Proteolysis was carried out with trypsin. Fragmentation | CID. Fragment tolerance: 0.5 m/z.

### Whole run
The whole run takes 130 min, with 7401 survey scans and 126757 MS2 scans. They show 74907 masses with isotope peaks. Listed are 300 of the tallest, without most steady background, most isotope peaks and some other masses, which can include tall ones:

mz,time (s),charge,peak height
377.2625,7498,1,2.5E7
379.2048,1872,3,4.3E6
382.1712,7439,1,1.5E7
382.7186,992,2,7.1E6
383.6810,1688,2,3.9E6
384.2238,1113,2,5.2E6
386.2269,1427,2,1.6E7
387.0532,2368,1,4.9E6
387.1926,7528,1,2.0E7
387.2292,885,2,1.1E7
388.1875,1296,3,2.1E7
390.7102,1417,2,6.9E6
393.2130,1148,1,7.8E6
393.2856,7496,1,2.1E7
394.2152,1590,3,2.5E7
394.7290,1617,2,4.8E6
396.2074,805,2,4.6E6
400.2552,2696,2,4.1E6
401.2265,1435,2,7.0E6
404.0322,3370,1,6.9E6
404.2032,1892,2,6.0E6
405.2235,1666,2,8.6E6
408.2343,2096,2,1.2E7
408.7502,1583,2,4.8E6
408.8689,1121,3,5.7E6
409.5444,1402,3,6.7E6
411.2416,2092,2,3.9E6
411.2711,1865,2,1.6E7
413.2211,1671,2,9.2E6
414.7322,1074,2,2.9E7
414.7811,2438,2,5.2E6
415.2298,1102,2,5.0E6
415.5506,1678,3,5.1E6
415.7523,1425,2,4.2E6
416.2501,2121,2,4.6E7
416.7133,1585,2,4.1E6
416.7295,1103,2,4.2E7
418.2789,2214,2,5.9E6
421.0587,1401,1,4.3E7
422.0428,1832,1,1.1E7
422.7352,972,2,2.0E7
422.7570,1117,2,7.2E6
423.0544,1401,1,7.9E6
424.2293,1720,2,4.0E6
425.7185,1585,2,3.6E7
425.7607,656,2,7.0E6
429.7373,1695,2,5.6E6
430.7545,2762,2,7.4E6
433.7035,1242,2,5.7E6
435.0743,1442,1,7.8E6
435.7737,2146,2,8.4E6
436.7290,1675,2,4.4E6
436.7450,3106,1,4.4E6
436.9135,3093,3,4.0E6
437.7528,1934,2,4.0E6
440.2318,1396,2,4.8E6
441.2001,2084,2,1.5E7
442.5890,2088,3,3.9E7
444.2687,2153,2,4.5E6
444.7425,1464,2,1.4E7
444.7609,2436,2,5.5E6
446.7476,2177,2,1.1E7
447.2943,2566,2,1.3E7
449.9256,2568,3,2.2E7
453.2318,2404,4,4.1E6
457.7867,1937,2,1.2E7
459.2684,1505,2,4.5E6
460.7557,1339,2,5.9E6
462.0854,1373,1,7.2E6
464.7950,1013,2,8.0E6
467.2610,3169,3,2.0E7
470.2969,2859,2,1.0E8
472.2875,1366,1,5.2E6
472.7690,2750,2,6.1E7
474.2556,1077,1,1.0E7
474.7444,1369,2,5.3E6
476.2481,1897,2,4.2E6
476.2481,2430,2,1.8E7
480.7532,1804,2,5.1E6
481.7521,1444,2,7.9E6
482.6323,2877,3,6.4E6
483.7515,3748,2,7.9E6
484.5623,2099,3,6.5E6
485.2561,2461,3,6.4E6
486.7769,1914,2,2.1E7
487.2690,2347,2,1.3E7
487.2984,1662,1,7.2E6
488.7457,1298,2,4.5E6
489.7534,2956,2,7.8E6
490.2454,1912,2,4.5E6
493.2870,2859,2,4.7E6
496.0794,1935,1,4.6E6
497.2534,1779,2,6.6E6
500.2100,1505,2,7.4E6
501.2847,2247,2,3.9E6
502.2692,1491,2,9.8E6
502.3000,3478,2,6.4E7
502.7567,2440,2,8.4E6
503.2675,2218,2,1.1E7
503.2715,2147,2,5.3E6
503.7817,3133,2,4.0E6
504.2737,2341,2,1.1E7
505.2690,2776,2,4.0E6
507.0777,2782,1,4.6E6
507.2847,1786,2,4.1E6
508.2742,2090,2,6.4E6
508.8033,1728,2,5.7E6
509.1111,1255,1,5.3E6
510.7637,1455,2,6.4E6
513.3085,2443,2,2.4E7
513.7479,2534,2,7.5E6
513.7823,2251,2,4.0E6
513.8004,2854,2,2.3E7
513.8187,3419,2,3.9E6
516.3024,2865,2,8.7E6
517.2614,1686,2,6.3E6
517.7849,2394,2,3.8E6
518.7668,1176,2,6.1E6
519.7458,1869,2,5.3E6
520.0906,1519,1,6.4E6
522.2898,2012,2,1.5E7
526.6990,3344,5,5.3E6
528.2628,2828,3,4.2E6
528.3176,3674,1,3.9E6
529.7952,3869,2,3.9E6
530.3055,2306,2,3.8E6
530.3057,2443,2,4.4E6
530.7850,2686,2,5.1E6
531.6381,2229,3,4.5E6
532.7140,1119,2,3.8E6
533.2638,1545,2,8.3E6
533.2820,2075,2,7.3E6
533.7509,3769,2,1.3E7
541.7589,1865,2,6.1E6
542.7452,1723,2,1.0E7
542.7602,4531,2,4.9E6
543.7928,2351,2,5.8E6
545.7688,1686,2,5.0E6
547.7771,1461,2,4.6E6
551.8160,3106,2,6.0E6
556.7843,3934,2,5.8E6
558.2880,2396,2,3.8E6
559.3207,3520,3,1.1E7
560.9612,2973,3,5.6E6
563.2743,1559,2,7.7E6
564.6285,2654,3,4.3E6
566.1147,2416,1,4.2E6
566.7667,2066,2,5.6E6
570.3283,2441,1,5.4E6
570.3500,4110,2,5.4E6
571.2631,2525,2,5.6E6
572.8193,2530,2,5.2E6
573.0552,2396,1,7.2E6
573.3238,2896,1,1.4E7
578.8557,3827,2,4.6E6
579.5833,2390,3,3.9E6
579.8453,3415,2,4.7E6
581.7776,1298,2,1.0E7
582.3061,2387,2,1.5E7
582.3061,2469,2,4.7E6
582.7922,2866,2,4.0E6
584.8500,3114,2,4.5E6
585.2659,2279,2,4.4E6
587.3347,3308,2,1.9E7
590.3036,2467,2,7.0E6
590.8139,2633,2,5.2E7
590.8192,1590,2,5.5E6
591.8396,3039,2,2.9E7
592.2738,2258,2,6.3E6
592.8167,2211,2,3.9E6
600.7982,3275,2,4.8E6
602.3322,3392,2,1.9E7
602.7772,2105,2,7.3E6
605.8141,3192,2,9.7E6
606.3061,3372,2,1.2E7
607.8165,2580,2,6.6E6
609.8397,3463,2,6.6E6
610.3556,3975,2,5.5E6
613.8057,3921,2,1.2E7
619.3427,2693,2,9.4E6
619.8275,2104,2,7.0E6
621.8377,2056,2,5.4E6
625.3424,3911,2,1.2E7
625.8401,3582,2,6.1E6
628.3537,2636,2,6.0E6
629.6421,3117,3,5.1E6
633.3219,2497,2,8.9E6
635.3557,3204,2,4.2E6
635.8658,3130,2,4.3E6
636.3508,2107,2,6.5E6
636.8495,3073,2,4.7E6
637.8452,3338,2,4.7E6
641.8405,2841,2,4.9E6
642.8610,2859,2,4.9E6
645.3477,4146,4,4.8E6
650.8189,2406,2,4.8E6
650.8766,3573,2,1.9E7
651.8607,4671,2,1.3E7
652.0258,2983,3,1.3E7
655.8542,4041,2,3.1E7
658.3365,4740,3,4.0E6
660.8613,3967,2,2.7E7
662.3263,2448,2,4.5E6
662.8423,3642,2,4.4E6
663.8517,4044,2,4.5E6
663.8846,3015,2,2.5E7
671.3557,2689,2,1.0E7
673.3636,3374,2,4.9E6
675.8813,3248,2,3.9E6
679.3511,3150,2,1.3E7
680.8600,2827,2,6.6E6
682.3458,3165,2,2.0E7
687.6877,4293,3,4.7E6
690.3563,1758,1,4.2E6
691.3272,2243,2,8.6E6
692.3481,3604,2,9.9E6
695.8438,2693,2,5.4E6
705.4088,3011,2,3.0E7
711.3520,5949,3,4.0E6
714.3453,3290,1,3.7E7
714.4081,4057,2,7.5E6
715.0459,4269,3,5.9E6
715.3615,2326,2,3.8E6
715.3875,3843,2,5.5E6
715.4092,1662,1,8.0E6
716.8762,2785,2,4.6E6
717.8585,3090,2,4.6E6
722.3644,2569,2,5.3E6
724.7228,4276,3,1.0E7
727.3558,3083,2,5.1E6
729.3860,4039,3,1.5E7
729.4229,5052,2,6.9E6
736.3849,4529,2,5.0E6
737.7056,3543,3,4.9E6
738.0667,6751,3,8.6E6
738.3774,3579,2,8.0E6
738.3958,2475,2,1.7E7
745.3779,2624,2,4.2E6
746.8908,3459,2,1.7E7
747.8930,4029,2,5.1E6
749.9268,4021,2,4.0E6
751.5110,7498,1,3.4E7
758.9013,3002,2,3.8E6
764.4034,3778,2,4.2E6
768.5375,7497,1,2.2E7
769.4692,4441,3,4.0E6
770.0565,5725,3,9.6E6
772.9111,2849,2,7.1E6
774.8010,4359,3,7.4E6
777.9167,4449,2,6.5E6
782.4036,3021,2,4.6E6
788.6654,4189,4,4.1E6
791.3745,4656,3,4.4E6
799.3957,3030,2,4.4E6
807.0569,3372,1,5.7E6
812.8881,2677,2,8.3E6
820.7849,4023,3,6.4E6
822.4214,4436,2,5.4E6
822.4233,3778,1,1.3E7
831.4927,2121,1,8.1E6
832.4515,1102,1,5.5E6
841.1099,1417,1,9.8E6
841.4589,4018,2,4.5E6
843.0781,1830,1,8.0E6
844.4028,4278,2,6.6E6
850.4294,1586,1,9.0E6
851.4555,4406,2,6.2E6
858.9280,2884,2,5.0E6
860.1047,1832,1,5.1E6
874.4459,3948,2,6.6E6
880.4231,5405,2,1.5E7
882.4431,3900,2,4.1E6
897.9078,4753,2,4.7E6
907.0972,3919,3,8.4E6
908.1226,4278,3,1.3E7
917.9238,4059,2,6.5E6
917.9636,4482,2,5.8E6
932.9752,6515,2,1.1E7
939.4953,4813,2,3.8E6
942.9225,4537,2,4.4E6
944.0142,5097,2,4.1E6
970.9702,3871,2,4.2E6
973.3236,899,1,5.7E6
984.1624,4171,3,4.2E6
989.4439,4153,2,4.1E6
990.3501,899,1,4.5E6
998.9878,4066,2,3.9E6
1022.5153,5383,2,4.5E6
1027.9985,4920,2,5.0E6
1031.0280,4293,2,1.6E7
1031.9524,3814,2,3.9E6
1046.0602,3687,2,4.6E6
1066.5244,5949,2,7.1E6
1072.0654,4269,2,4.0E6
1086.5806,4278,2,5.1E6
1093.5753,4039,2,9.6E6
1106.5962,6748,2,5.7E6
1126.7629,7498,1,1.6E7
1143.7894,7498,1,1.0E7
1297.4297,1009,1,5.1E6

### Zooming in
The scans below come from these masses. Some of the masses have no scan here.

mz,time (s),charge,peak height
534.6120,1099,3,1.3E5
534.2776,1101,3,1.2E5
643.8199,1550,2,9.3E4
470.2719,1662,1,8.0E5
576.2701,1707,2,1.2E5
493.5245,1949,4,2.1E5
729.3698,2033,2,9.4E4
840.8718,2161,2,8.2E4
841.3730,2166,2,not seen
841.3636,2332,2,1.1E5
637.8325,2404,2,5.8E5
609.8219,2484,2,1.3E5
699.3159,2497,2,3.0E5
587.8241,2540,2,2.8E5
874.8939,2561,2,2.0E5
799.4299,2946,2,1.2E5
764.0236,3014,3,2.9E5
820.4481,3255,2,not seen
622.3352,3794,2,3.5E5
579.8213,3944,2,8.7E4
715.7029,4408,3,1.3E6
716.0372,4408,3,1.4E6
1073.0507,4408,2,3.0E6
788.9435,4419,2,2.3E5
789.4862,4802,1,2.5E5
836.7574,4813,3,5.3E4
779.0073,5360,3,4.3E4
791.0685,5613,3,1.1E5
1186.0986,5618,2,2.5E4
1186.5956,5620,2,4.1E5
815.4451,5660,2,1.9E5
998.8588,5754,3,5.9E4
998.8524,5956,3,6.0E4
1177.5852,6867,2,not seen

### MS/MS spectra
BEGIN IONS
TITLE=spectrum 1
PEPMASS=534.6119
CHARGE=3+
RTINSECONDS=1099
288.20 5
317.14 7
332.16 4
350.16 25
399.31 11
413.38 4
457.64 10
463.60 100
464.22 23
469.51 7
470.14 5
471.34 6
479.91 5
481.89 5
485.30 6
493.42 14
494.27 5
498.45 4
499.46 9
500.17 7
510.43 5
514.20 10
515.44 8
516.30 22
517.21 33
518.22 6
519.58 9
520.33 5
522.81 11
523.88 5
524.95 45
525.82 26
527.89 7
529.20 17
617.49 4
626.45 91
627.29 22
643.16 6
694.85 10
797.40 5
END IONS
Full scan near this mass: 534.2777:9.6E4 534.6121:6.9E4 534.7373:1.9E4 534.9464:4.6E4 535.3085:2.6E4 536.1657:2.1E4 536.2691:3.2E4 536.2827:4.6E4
Assignment: LVHPDKNPGNPDAAR isolated at M+1 - secure, 99%
What each peak is:
463.60: y13+++
626.45: y12++
350.16: b3
529.20: y5
399.31: y8++
694.85: y13++
317.14: y3
479.91: b9++
797.40: y8
520.33: y10++
332.16: b3-H2O

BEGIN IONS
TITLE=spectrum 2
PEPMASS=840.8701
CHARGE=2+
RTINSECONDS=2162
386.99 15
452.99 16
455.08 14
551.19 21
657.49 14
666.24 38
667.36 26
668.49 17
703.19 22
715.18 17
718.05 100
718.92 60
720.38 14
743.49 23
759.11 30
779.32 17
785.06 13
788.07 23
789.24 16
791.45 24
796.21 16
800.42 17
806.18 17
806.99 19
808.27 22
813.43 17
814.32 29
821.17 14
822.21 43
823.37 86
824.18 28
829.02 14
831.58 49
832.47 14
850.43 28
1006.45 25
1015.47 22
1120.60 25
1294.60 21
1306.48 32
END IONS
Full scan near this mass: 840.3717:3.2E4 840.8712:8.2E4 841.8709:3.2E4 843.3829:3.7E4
Assignment: C[+57.0215]DVGENGVAIDSTDTK - secure, 99%
What each peak is:
831.58: precursor-H2O++
666.24: y6
1306.48: y13
814.32: b8-NH3
850.43: y8
1120.60: y11
1006.45: y10
1015.47: b10
551.19: y5
715.18: b7-NH3
779.32: y7

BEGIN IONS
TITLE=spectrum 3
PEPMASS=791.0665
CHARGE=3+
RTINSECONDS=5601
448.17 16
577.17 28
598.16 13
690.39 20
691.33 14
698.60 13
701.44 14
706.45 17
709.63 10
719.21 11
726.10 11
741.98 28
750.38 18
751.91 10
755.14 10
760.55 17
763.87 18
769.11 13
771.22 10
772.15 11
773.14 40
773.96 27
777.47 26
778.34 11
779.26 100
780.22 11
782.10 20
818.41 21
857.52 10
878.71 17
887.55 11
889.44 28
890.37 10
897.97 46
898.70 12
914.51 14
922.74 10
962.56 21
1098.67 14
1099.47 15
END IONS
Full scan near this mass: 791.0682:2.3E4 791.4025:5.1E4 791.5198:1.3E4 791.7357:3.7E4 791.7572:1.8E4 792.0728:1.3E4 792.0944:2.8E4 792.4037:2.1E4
Assignment: QIADVAGAMLQIAEAAQLEDGTR - secure, 99%
What each peak is:
897.97: b18++
889.44: y8
577.17: y5
741.98: b15++
777.47: b16++
818.41: y7
962.56: b19++
690.39: y6
706.45: b14++
448.17: y4
701.44: y13++
887.55: y17++
890.37: y8 iso1
857.52: b9

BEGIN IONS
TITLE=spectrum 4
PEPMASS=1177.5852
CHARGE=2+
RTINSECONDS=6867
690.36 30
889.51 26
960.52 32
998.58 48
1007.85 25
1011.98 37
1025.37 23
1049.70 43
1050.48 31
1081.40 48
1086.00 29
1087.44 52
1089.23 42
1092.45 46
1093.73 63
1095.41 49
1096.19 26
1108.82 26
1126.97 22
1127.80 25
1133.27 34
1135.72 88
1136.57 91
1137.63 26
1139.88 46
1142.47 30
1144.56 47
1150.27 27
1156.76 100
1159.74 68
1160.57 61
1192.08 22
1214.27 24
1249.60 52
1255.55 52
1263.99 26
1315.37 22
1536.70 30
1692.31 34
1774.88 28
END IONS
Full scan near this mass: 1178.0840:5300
Assignment: [-17.0265]-QIADVAGAMLQIAEAAQLEDGTR - probable, 90%
What each peak is:
1160.57: y11
1081.40: b11
1089.23: y10
960.52: y9
1536.70: b16
690.36: y6
1142.47: y11-H2O
889.51: y8

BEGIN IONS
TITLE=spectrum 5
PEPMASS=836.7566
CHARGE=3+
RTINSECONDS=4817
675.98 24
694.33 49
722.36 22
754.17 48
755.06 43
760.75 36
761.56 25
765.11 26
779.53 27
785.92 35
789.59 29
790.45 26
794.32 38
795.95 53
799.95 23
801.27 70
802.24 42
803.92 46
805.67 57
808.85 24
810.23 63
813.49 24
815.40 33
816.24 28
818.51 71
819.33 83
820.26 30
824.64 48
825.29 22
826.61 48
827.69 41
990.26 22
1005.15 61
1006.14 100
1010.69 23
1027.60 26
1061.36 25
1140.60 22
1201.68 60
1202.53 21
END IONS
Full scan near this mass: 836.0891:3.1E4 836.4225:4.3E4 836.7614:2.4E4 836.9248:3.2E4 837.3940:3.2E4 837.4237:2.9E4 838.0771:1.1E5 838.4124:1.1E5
Assignment: GNVNLSDSNVRPLEVFMC[+57.0215]SIVR isolated at M+2 - uncertain, 45% or another sequence or form - uncertain, 55%
What each peak is:
1005.15: y17++
754.17: y12++
803.92: y13++
1061.36: y18++
675.98: y11++
1140.60: y9

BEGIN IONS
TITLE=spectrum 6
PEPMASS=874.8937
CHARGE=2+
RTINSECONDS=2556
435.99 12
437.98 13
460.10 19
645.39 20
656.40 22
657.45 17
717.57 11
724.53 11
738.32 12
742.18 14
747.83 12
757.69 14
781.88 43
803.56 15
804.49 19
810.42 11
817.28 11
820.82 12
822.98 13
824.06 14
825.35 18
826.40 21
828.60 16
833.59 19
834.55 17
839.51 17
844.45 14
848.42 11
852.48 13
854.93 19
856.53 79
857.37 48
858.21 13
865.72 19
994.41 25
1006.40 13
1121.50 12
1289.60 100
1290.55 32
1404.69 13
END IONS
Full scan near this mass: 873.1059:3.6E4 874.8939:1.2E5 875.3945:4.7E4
Assignment: DASADPADTTSLADAEAK - secure, 99%
What each peak is:
1289.60: y13
781.88: y16++
1290.55: y13 iso1
826.40: b9-H2O
645.39: y13++
865.72: precursor-H2O++
460.10: b5
804.49: y8
844.45: b9
1404.69: y14
1006.40: y10
738.32: y15++
1121.50: y11
717.57: y7

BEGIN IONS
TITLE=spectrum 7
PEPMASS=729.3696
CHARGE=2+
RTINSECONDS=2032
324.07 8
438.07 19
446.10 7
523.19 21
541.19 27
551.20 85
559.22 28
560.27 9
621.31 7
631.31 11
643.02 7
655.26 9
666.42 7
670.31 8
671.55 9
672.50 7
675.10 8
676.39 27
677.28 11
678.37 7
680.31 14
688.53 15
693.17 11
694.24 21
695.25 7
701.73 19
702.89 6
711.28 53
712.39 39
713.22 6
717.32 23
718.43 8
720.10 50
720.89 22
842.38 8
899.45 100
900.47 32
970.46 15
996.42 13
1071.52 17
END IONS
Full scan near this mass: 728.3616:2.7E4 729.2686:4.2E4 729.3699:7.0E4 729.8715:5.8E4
Assignment: ATDVTAPGGGALAGGSR - secure, 99%
What each peak is:
899.45: y11
720.10: precursor-H2O++
900.47: y11 iso1
559.22: b6
541.19: b6-H2O
1071.52: y13
688.53: y8
970.46: y12
631.31: y7
560.27: y6
670.31: y8-H2O

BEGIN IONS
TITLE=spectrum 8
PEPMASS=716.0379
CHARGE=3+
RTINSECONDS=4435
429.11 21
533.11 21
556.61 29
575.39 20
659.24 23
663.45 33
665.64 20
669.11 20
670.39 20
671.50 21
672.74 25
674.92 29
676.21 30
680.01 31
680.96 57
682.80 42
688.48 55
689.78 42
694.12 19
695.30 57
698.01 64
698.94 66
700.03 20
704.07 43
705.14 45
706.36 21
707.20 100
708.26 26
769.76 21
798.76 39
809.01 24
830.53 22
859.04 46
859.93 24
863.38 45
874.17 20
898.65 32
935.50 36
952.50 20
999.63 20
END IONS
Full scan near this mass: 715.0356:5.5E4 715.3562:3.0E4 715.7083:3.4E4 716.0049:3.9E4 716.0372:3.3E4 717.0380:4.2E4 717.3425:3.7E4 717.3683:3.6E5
Assignment: IESVPEFPLVVSDSAEGIEK isolated at M+1 - uncertain, 40% or another sequence or form - uncertain, 60%
What each peak is:
707.20: b13++
698.01: b13-H2O++
859.04: y16++
935.50: y9 or b18++
556.61: b10++
672.74: y13++
429.11: b4
575.39: y5

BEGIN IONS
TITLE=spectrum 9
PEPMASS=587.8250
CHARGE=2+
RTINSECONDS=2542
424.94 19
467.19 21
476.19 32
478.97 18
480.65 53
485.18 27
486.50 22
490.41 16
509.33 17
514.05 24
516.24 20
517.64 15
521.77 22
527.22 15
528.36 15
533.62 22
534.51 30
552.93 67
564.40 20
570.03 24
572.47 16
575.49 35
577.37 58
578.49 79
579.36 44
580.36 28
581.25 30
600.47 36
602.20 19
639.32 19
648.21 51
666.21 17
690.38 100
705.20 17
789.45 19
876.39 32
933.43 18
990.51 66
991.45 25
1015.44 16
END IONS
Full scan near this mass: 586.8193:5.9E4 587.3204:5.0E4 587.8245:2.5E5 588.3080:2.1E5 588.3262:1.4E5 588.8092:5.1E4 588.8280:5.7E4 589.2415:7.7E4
Assignment: LANSVDVTSLR - secure, 99%
What each peak is:
690.38: y6
578.49: precursor-H2O++
990.51: y9
600.47: b6
575.49: y5
876.39: y8
476.19: y4
485.18: b5
991.45: y9 iso1
467.19: b5-H2O
789.45: y7

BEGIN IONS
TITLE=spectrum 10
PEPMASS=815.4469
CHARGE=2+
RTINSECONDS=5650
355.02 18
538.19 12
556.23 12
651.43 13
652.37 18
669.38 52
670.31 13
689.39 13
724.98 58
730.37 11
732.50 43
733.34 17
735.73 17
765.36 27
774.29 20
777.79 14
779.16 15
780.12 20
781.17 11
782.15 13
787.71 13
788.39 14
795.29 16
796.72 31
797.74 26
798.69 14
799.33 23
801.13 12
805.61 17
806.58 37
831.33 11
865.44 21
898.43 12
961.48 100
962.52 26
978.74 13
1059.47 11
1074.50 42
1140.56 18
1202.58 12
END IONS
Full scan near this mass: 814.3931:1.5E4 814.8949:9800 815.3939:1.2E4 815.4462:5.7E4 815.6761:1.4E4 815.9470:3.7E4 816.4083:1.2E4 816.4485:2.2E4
Assignment: NSILGALPVDVIANAY - probable, 85% or another sequence or form - outside chance, 15%
What each peak is:
961.48: y9
669.38: b7
1074.50: y10
806.58: precursor-H2O++
765.36: y7
865.44: b9
652.37: b7-NH3
670.31: b7 iso1
651.43: b7-H2O
556.23: b6
538.19: b6-H2O
1202.58: y12

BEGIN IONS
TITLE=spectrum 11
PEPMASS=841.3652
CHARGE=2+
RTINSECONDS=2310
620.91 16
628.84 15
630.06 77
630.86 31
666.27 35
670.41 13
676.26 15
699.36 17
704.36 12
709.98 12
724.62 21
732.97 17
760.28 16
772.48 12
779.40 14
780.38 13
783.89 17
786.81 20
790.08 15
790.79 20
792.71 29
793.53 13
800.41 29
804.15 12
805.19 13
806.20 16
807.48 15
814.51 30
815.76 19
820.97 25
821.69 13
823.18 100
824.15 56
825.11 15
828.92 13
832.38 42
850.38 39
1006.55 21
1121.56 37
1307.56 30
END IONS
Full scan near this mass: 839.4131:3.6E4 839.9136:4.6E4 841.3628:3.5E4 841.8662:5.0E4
Compared with scan 2, the neutral mass is about 0.99 Da heavier. Shared peaks include scan 2's y6, y7, y8 and y10.
Assignment: C[+57.0215]DVGEN[+0.9840]GVAIDSTDTK - probable, 90%
What each peak is:
832.38: precursor-H2O++
850.38: y8
1121.56: y11
666.27: y6
1307.56: y13
1006.55: y10
676.26: b6
779.40: y7

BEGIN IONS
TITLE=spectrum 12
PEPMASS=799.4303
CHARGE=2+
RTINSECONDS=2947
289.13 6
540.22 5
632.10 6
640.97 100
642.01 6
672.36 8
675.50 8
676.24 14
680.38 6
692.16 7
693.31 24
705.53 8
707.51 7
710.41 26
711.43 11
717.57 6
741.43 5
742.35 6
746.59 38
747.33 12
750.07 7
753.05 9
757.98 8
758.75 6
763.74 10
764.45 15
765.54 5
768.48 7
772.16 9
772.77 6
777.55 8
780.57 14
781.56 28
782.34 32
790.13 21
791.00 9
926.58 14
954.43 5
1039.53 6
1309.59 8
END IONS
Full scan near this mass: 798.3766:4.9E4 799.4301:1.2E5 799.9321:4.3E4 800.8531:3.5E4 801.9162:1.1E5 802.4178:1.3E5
Assignment: STEPGSLQSPILVNR - probable, 90%
What each peak is:
640.97: y12++
782.34: b8-H2O
781.56: y7-NH3
693.31: y6-H2O
780.57: y7-H2O
926.58: y8
672.36: b7
1309.59: b13
705.53: y13++
1039.53: y9
632.10: y12-H2O++
289.13: y2

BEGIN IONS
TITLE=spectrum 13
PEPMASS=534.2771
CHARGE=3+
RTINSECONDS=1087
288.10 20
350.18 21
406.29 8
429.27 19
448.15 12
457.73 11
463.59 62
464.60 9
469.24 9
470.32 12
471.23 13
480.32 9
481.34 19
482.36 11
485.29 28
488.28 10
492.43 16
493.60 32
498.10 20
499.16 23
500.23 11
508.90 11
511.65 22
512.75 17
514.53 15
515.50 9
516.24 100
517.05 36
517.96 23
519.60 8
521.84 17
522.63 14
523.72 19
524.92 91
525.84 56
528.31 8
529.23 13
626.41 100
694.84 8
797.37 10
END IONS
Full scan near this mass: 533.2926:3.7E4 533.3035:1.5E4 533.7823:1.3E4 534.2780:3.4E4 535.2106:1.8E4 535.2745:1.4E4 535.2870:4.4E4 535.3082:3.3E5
Assignment: LVHPDKNPGNPDAAR - probable, 90%
What each peak is:
626.41: y12++
463.59: y13+++
350.18: b3
429.27: b4-H2O or b12+++
529.23: y5
797.37: y8
694.84: y13++

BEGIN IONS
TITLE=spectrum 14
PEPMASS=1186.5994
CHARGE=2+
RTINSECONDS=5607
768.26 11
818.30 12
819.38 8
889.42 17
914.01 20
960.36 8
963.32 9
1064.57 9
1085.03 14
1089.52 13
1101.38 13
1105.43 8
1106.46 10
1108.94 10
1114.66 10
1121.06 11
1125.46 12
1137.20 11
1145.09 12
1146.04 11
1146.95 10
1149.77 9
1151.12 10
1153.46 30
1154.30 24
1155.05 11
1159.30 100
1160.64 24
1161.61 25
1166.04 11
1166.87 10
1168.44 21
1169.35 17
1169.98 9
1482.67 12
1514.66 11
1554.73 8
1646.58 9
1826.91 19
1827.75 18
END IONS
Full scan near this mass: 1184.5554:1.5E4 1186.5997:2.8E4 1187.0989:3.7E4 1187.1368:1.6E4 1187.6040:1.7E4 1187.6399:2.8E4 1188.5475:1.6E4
Assignment: QIADVAGAMLQIAEAAQLEDGTR isolated at M+1 - probable, 90%
What each peak is:
1160.64: y11
1826.91: y18-H2O
1827.75: y18-H2O iso1
889.42: y8
1089.52: y10
1482.67: b15
818.30: y7
1514.66: y14
960.36: y9

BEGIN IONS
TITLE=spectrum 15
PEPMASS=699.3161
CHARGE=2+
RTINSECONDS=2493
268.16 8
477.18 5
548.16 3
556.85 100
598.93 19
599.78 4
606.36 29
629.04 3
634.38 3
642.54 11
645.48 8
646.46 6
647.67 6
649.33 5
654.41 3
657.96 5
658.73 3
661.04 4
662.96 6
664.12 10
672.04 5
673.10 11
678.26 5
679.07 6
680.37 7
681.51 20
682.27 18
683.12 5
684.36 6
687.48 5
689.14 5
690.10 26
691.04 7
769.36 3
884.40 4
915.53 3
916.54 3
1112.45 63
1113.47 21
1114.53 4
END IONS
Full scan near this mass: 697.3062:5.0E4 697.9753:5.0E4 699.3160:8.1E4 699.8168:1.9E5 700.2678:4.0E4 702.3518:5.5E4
Assignment: VSVPMDYEN[+0.9840]GASK - probable, 90%
What each peak is:
556.85: y10++
1112.45: y10
606.36: y6
690.10: precursor-H2O++
1113.47: y10 iso1
268.16: b3-H2O
477.18: y5
884.40: y8
769.36: y7

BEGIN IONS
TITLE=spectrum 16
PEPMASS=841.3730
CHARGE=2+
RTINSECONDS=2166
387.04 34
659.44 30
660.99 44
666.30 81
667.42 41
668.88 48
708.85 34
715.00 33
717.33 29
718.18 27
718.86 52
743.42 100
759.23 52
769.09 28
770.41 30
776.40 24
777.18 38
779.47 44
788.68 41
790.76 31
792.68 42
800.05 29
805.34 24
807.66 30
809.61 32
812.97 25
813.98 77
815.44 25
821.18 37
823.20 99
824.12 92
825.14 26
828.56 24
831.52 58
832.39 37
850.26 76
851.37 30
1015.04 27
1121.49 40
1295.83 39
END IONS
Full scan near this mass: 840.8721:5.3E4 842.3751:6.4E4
Assignment: C[+57.0215]DVGENGVAIDSTDTK isolated at M+1 - uncertain, 60% or another sequence or form - uncertain, 40%
What each peak is:
666.30: y6
850.26: y8
779.47: y7
667.42: y6 iso1
851.37: y8 iso1

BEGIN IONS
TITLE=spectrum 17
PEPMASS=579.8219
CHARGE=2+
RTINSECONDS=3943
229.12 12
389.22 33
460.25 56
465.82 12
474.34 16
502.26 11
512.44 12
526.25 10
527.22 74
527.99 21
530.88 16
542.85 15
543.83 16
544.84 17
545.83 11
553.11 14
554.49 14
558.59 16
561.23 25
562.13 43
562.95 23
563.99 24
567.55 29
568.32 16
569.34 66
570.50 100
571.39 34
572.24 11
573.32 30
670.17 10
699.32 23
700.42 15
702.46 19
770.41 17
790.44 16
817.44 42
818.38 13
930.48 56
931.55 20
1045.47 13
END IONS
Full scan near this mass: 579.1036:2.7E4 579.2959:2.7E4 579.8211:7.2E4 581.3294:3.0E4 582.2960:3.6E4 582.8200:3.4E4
Assignment: IDLDEIATLR - secure, 99%
What each peak is:
570.50: precursor-H2O++
930.48: y8
460.25: y4
817.44: y7
389.22: y3
573.32: y5
699.32: b6
931.55: y8 iso1
702.46: y6
770.41: b7
818.38: y7 iso1
1045.47: y9
465.82: y8++
229.12: b2

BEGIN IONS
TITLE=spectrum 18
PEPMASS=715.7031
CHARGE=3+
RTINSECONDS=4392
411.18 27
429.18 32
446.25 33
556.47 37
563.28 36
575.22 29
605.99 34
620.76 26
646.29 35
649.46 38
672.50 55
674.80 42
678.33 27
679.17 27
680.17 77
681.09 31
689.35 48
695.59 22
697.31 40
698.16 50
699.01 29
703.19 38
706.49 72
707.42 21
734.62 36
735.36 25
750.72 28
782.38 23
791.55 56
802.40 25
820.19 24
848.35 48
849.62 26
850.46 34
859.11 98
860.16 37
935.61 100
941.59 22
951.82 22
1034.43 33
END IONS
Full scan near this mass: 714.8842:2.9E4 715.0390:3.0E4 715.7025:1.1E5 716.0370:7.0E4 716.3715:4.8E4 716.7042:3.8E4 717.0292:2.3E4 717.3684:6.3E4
Assignment: IESVPEFPLVVSDSAEGIEK - probable, 90%
What each peak is:
935.61: b18++
859.11: y16++
672.50: y13++
848.35: y8
649.46: b12++
556.47: b10++
646.29: y6
605.99: b11++
850.46: b16++
1034.43: y10
446.25: y4
429.18: b4
575.22: y5
750.72: b14++
411.18: b4-H2O
802.40: b7
951.82: y18++

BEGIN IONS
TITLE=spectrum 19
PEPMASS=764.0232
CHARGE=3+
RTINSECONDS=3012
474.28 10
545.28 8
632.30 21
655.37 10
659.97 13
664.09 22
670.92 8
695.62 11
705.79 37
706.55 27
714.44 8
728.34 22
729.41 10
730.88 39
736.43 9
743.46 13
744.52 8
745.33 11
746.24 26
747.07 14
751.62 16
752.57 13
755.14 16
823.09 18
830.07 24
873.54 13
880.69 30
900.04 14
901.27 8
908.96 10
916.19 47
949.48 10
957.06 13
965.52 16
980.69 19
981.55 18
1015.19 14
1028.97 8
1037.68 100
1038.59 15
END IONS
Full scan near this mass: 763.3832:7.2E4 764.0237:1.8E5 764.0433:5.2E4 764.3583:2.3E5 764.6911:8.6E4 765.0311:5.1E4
Assignment: SENEADLAAAHEAGYESALVSR - secure, 99%
What each peak is:
1037.68: y20++
916.19: y18++
730.88: y14++
880.69: y17++
830.07: b16++ or b8
632.30: y6
980.69: y19++
823.09: y16++
965.52: b19++
1015.19: b20++
900.04: b18-H2O++
659.97: y12++
873.54: b17++
695.62: y13++
655.37: b13++
474.28: y4
908.96: b18++
545.28: y5

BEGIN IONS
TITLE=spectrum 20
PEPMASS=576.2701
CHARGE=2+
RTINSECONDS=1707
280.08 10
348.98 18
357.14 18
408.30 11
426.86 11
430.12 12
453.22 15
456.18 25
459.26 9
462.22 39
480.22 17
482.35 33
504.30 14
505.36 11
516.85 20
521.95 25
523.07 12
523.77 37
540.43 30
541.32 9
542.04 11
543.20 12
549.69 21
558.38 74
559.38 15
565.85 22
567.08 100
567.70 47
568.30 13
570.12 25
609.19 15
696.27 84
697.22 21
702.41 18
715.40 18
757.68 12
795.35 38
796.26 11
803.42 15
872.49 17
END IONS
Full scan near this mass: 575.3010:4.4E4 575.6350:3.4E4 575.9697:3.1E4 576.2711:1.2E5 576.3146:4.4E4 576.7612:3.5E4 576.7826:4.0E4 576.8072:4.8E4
Assignment: LDQVSEMSSR - secure, 99%
What each peak is:
567.08: precursor-H2O++
696.27: y6
462.22: y8++ or y4-H2O
795.35: y7
456.18: b4
697.22: y6 iso1
357.14: b3
480.22: y4
609.19: y5
803.42: b7
543.20: b5
796.26: y7 iso1

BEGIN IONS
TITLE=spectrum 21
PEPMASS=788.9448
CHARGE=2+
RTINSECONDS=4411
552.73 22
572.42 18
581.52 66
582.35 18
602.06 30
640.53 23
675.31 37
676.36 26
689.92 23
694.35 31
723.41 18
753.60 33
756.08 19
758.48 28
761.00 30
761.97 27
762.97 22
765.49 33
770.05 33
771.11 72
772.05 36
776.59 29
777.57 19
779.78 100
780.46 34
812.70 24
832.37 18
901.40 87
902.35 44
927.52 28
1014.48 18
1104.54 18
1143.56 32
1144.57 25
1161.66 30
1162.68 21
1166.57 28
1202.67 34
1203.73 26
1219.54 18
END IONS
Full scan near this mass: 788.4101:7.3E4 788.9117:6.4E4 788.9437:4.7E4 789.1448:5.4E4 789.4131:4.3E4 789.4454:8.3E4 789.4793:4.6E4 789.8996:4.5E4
Assignment: VVVLGTGWAGTTFLR - probable, 90%
What each peak is:
779.78: precursor-H2O++
765.49: y7
694.35: y6
1166.57: y11
640.53: y12++
689.92: y13++

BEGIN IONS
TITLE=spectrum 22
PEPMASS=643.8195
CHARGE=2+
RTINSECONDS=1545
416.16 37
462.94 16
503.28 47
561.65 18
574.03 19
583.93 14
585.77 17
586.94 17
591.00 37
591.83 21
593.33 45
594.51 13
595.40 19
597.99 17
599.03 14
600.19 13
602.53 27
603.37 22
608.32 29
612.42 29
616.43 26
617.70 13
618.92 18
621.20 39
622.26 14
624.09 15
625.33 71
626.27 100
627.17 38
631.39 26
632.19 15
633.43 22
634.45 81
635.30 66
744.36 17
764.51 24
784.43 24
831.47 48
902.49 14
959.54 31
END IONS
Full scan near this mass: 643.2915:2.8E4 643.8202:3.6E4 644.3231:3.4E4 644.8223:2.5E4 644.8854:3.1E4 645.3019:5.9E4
Assignment: TPEGASLQSPSGR - secure, 99%
What each peak is:
831.47: y8
503.28: y5
593.33: y12++
416.16: y4
959.54: y10
631.39: y6
784.43: b8
744.36: y7
902.49: y9

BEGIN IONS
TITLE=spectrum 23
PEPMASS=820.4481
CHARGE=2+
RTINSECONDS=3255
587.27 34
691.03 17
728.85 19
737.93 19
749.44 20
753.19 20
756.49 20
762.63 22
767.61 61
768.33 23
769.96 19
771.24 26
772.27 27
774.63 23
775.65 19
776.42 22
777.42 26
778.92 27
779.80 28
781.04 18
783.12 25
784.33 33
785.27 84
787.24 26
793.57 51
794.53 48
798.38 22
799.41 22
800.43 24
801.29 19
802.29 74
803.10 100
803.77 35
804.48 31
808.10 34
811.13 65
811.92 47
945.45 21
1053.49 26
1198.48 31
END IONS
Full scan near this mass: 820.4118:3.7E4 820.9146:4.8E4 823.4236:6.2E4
Assignment: IIDVIVSQGGAPEVDK - uncertain, 50% or another sequence or form - uncertain, 50%
What each peak is:
811.13: precursor-H2O++
587.27: y5
772.27: y8
1053.49: b11

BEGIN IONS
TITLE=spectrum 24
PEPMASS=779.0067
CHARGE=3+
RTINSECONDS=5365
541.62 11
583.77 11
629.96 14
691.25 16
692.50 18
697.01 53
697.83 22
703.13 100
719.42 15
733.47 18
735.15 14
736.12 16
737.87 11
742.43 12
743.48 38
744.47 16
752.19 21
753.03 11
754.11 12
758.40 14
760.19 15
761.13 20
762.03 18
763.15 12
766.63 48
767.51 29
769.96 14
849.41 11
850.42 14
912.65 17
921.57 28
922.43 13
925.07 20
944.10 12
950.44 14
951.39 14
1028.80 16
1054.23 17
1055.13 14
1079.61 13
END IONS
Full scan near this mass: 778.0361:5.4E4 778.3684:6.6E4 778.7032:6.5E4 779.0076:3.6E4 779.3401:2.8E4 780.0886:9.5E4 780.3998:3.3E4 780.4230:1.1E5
Assignment: YSLGDDVDMAVSC[+57.0215]FPEMLER isolated at M+1 - uncertain, 45% or AGDVGHLDQGEFLEDAFGGDGASA - outside chance, 10% or another sequence or form - uncertain, 45%
The evidence is split between these peptides.
What each peak is for the first candidate:
921.57: y7
922.43: y7 iso1
583.77: b11++

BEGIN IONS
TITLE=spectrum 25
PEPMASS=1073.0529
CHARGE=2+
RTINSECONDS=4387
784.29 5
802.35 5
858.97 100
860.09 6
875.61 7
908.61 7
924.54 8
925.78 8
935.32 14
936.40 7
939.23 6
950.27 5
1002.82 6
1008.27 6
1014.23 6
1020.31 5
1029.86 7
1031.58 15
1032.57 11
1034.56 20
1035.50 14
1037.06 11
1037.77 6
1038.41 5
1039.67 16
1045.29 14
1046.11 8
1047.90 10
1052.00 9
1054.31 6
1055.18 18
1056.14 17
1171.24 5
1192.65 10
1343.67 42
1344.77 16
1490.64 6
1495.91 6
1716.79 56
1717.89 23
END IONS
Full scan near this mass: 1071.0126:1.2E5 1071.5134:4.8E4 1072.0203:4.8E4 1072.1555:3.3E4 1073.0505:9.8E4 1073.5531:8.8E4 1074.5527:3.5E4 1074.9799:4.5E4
Same neutral mass as scan 18, at another charge and at about the same time. Shared peaks include that scan's b7, y10 and y16++.
Assignment: IESVPEFPLVVSDSAEGIEK - probable, 90%
What each peak is:
858.97: y16++
1716.79: y16
1343.67: y13
1717.89: y16 iso1
1034.56: y10
1344.77: y13 iso1
1035.50: y10 iso1
935.32: y9
1192.65: b11-H2O
936.40: y9 iso1
908.61: y17++
1490.64: y14
784.29: b7-H2O
802.35: b7

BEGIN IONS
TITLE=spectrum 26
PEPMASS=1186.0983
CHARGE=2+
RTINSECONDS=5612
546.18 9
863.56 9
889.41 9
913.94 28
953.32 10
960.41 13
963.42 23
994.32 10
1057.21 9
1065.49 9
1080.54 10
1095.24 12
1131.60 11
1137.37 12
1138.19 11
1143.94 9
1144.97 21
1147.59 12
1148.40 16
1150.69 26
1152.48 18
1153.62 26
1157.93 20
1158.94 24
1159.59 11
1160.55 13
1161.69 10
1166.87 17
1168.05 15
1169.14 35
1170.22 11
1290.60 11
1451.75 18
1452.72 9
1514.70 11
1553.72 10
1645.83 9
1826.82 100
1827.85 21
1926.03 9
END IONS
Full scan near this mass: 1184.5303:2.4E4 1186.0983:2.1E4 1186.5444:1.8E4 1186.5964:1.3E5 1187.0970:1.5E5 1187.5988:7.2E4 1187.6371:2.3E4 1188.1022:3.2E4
Against scan 4, this peptide measures about 17.03 Da heavier. Shared peaks include scan 4's y8, y9 and y11. Moved by the same mass: that scan's b16 to 1553.72.
Assignment: QIADVAGAMLQIAEAAQLEDGTR - probable, 90%
What each peak is:
1826.82: y18-H2O
913.94: y18-H2O++
1827.85: y18-H2O iso1
1160.55: y11
960.41: y9
1514.70: y14
1161.69: y11 iso1
953.32: b10-NH3
1553.72: b16
1080.54: b11-H2O
1645.83: y15
1926.03: y19-H2O
889.41: y8
1065.49: y21++

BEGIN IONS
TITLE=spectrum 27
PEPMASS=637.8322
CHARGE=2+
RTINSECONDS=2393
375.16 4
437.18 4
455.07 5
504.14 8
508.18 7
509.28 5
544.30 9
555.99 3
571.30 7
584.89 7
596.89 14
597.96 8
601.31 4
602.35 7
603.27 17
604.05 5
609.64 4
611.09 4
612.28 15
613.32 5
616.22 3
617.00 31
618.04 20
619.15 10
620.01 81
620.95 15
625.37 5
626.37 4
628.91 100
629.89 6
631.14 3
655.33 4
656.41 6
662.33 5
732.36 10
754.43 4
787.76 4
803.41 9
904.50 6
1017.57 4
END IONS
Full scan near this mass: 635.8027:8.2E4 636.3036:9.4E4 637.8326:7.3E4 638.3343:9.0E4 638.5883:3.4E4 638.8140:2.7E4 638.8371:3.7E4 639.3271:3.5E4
Assignment: QELTAEVETVR - secure, 99%
What each peak is:
628.91: precursor-H2O++
603.27: y5
732.36: y6
803.41: y7
504.14: y4
904.50: y8
1017.57: y9
754.43: b7-NH3
375.16: y3
655.33: b6-NH3

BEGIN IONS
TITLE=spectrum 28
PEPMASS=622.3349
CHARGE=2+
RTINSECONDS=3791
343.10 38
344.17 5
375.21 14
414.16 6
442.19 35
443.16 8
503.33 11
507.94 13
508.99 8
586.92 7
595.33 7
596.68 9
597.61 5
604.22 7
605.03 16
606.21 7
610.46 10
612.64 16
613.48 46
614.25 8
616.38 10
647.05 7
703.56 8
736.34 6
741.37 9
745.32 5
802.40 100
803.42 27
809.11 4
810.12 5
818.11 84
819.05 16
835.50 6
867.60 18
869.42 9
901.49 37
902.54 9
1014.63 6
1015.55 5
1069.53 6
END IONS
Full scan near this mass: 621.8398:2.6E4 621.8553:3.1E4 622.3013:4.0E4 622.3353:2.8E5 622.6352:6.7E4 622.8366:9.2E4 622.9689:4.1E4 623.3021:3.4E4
Assignment: NDLVGELQSLR - secure, 99%
What each peak is:
802.40: y7
613.48: precursor-H2O++
343.10: b3
901.49: y8
442.19: b4
803.42: y7 iso1
375.21: y3
507.94: y9++
503.33: y4
616.38: y5
902.54: y8 iso1
741.37: b7
869.42: b8
443.16: b4 iso1
1069.53: b10
414.16: a4
1014.63: y9
745.32: y6

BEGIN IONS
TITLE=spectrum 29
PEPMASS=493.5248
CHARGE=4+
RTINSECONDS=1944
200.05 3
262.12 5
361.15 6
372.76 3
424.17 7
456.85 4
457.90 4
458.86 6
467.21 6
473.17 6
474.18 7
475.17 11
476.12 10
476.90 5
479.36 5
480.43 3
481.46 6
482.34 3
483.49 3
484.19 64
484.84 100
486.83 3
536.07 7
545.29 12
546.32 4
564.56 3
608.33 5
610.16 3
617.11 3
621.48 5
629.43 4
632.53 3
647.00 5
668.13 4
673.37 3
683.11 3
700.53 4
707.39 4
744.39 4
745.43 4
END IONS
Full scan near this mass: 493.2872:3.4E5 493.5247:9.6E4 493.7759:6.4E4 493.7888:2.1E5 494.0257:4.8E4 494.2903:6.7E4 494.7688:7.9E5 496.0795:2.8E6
Assignment: HLDNHLVQIGSQGVTKPK - probable, 90%
What each peak is:
473.17: y4
621.48: y12++
629.43: y6
700.53: b13++

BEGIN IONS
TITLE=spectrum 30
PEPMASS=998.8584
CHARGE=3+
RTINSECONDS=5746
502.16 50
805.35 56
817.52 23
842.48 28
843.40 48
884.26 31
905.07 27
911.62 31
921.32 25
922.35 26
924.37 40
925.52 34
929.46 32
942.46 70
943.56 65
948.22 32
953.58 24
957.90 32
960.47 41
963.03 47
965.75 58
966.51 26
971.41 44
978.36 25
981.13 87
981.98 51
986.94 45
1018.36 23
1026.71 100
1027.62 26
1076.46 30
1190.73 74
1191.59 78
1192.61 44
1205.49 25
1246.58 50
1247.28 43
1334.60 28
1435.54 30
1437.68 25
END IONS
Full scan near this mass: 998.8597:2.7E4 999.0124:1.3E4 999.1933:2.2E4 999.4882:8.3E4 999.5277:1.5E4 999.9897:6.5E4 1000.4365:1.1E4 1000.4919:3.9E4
Assignment: C[+57.0215]SGTPQVLVPVAN[+0.9840]GSEEIEALNLIDVLR - uncertain, 45% or C[+57.0215]SGTPQVLVPVANGSEEIEALNLIDVLR isolated at M+1 - uncertain, 40% or another sequence or form - outside chance, 15%
The extra dalton could be deamidation or an isotope peak.
What each peak is for the first candidate:
1026.71: y9
1191.59: b12-H2O
1190.73: b23++
942.46: b9
502.16: y4
1246.58: y23++
843.40: b8
1192.61: b12-H2O iso1
929.46: y17++
911.62: b18-H2O++
1076.46: y20++
842.48: y7
1027.62: y9 iso1
978.36: y18++
1018.36: y19-H2O++ or y19-NH3++

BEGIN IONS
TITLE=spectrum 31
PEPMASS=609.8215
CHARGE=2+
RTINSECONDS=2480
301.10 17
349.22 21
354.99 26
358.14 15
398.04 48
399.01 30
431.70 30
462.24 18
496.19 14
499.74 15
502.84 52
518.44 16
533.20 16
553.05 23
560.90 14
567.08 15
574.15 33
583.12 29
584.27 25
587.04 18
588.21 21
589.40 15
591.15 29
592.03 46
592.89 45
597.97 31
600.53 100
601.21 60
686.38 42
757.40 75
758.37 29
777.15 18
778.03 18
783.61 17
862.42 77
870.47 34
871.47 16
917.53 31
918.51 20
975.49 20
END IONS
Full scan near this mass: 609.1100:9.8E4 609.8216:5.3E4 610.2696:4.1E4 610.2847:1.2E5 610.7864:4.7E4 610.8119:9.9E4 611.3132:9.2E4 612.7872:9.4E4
Assignment: YGQIAAEELPK - secure, 99%
What each peak is:
600.53: precursor-H2O++
862.42: b8
757.40: y7
686.38: y6
870.47: y8
758.37: y7 iso1
349.22: b3
975.49: b9
462.24: b4
871.47: y8 iso1
533.20: b5
499.74: y9++

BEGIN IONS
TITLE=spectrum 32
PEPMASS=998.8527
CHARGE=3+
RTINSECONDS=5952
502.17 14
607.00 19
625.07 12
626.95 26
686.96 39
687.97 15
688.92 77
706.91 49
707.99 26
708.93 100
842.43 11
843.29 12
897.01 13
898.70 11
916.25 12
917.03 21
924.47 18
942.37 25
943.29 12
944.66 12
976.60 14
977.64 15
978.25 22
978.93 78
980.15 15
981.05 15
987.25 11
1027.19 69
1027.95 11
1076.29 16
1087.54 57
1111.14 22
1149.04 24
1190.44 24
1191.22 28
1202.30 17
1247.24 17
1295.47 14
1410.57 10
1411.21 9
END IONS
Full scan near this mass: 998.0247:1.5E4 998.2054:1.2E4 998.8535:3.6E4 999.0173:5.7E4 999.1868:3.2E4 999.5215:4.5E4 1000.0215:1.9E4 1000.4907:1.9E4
Assignment: C[+57.0215]SGTPQVLVPVAN[+0.9840]GSEEIEALNLIDVLR - uncertain, 45% or another sequence or form - uncertain, 55%
What each peak is:
978.93: y18++
1027.19: y19++
942.37: b9
1190.44: b23++
924.47: b9-H2O
502.17: y4
1295.47: y24++
943.29: b9 iso1
843.29: b8
842.43: y7
1411.21: b27++

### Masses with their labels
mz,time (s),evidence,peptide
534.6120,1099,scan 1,LVHPDKNPGNPDAAR isolated at M+1
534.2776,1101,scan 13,LVHPDKNPGNPDAAR
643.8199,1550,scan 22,TPEGASLQSPSGR
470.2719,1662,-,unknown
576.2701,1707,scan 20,LDQVSEMSSR
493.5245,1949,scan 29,HLDNHLVQIGSQGVTKPK
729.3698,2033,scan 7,ATDVTAPGGGALAGGSR
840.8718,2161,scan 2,C[+57.0215]DVGENGVAIDSTDTK
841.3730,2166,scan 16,C[+57.0215]DVGENGVAIDSTDTK isolated at M+1 (uncertain)
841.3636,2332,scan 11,C[+57.0215]DVGEN[+0.9840]GVAIDSTDTK
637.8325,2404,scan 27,QELTAEVETVR
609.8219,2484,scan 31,YGQIAAEELPK
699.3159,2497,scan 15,VSVPMDYEN[+0.9840]GASK
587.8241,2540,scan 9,LANSVDVTSLR
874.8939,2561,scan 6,DASADPADTTSLADAEAK
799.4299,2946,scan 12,STEPGSLQSPILVNR
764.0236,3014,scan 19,SENEADLAAAHEAGYESALVSR
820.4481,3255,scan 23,IIDVIVSQGGAPEVDK (only a guess)
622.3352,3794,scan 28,NDLVGELQSLR
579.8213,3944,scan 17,IDLDEIATLR
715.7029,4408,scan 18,IESVPEFPLVVSDSAEGIEK
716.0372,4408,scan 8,IESVPEFPLVVSDSAEGIEK isolated at M+1 (only a guess)
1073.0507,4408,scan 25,IESVPEFPLVVSDSAEGIEK
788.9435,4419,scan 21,VVVLGTGWAGTTFLR
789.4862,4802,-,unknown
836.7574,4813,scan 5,GNVNLSDSNVRPLEVFMC[+57.0215]SIVR isolated at M+2 (only a guess)
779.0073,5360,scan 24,YSLGDDVDMAVSC[+57.0215]FPEMLER isolated at M+1 (only a guess)
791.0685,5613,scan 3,QIADVAGAMLQIAEAAQLEDGTR
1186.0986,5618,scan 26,QIADVAGAMLQIAEAAQLEDGTR
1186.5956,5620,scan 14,QIADVAGAMLQIAEAAQLEDGTR isolated at M+1
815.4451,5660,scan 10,NSILGALPVDVIANAY
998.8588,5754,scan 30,C[+57.0215]SGTPQVLVPVAN[+0.9840]GSEEIEALNLIDVLR (uncertain)
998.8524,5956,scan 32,C[+57.0215]SGTPQVLVPVAN[+0.9840]GSEEIEALNLIDVLR (only a guess)
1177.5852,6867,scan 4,[-17.0265]-QIADVAGAMLQIAEAAQLEDGTR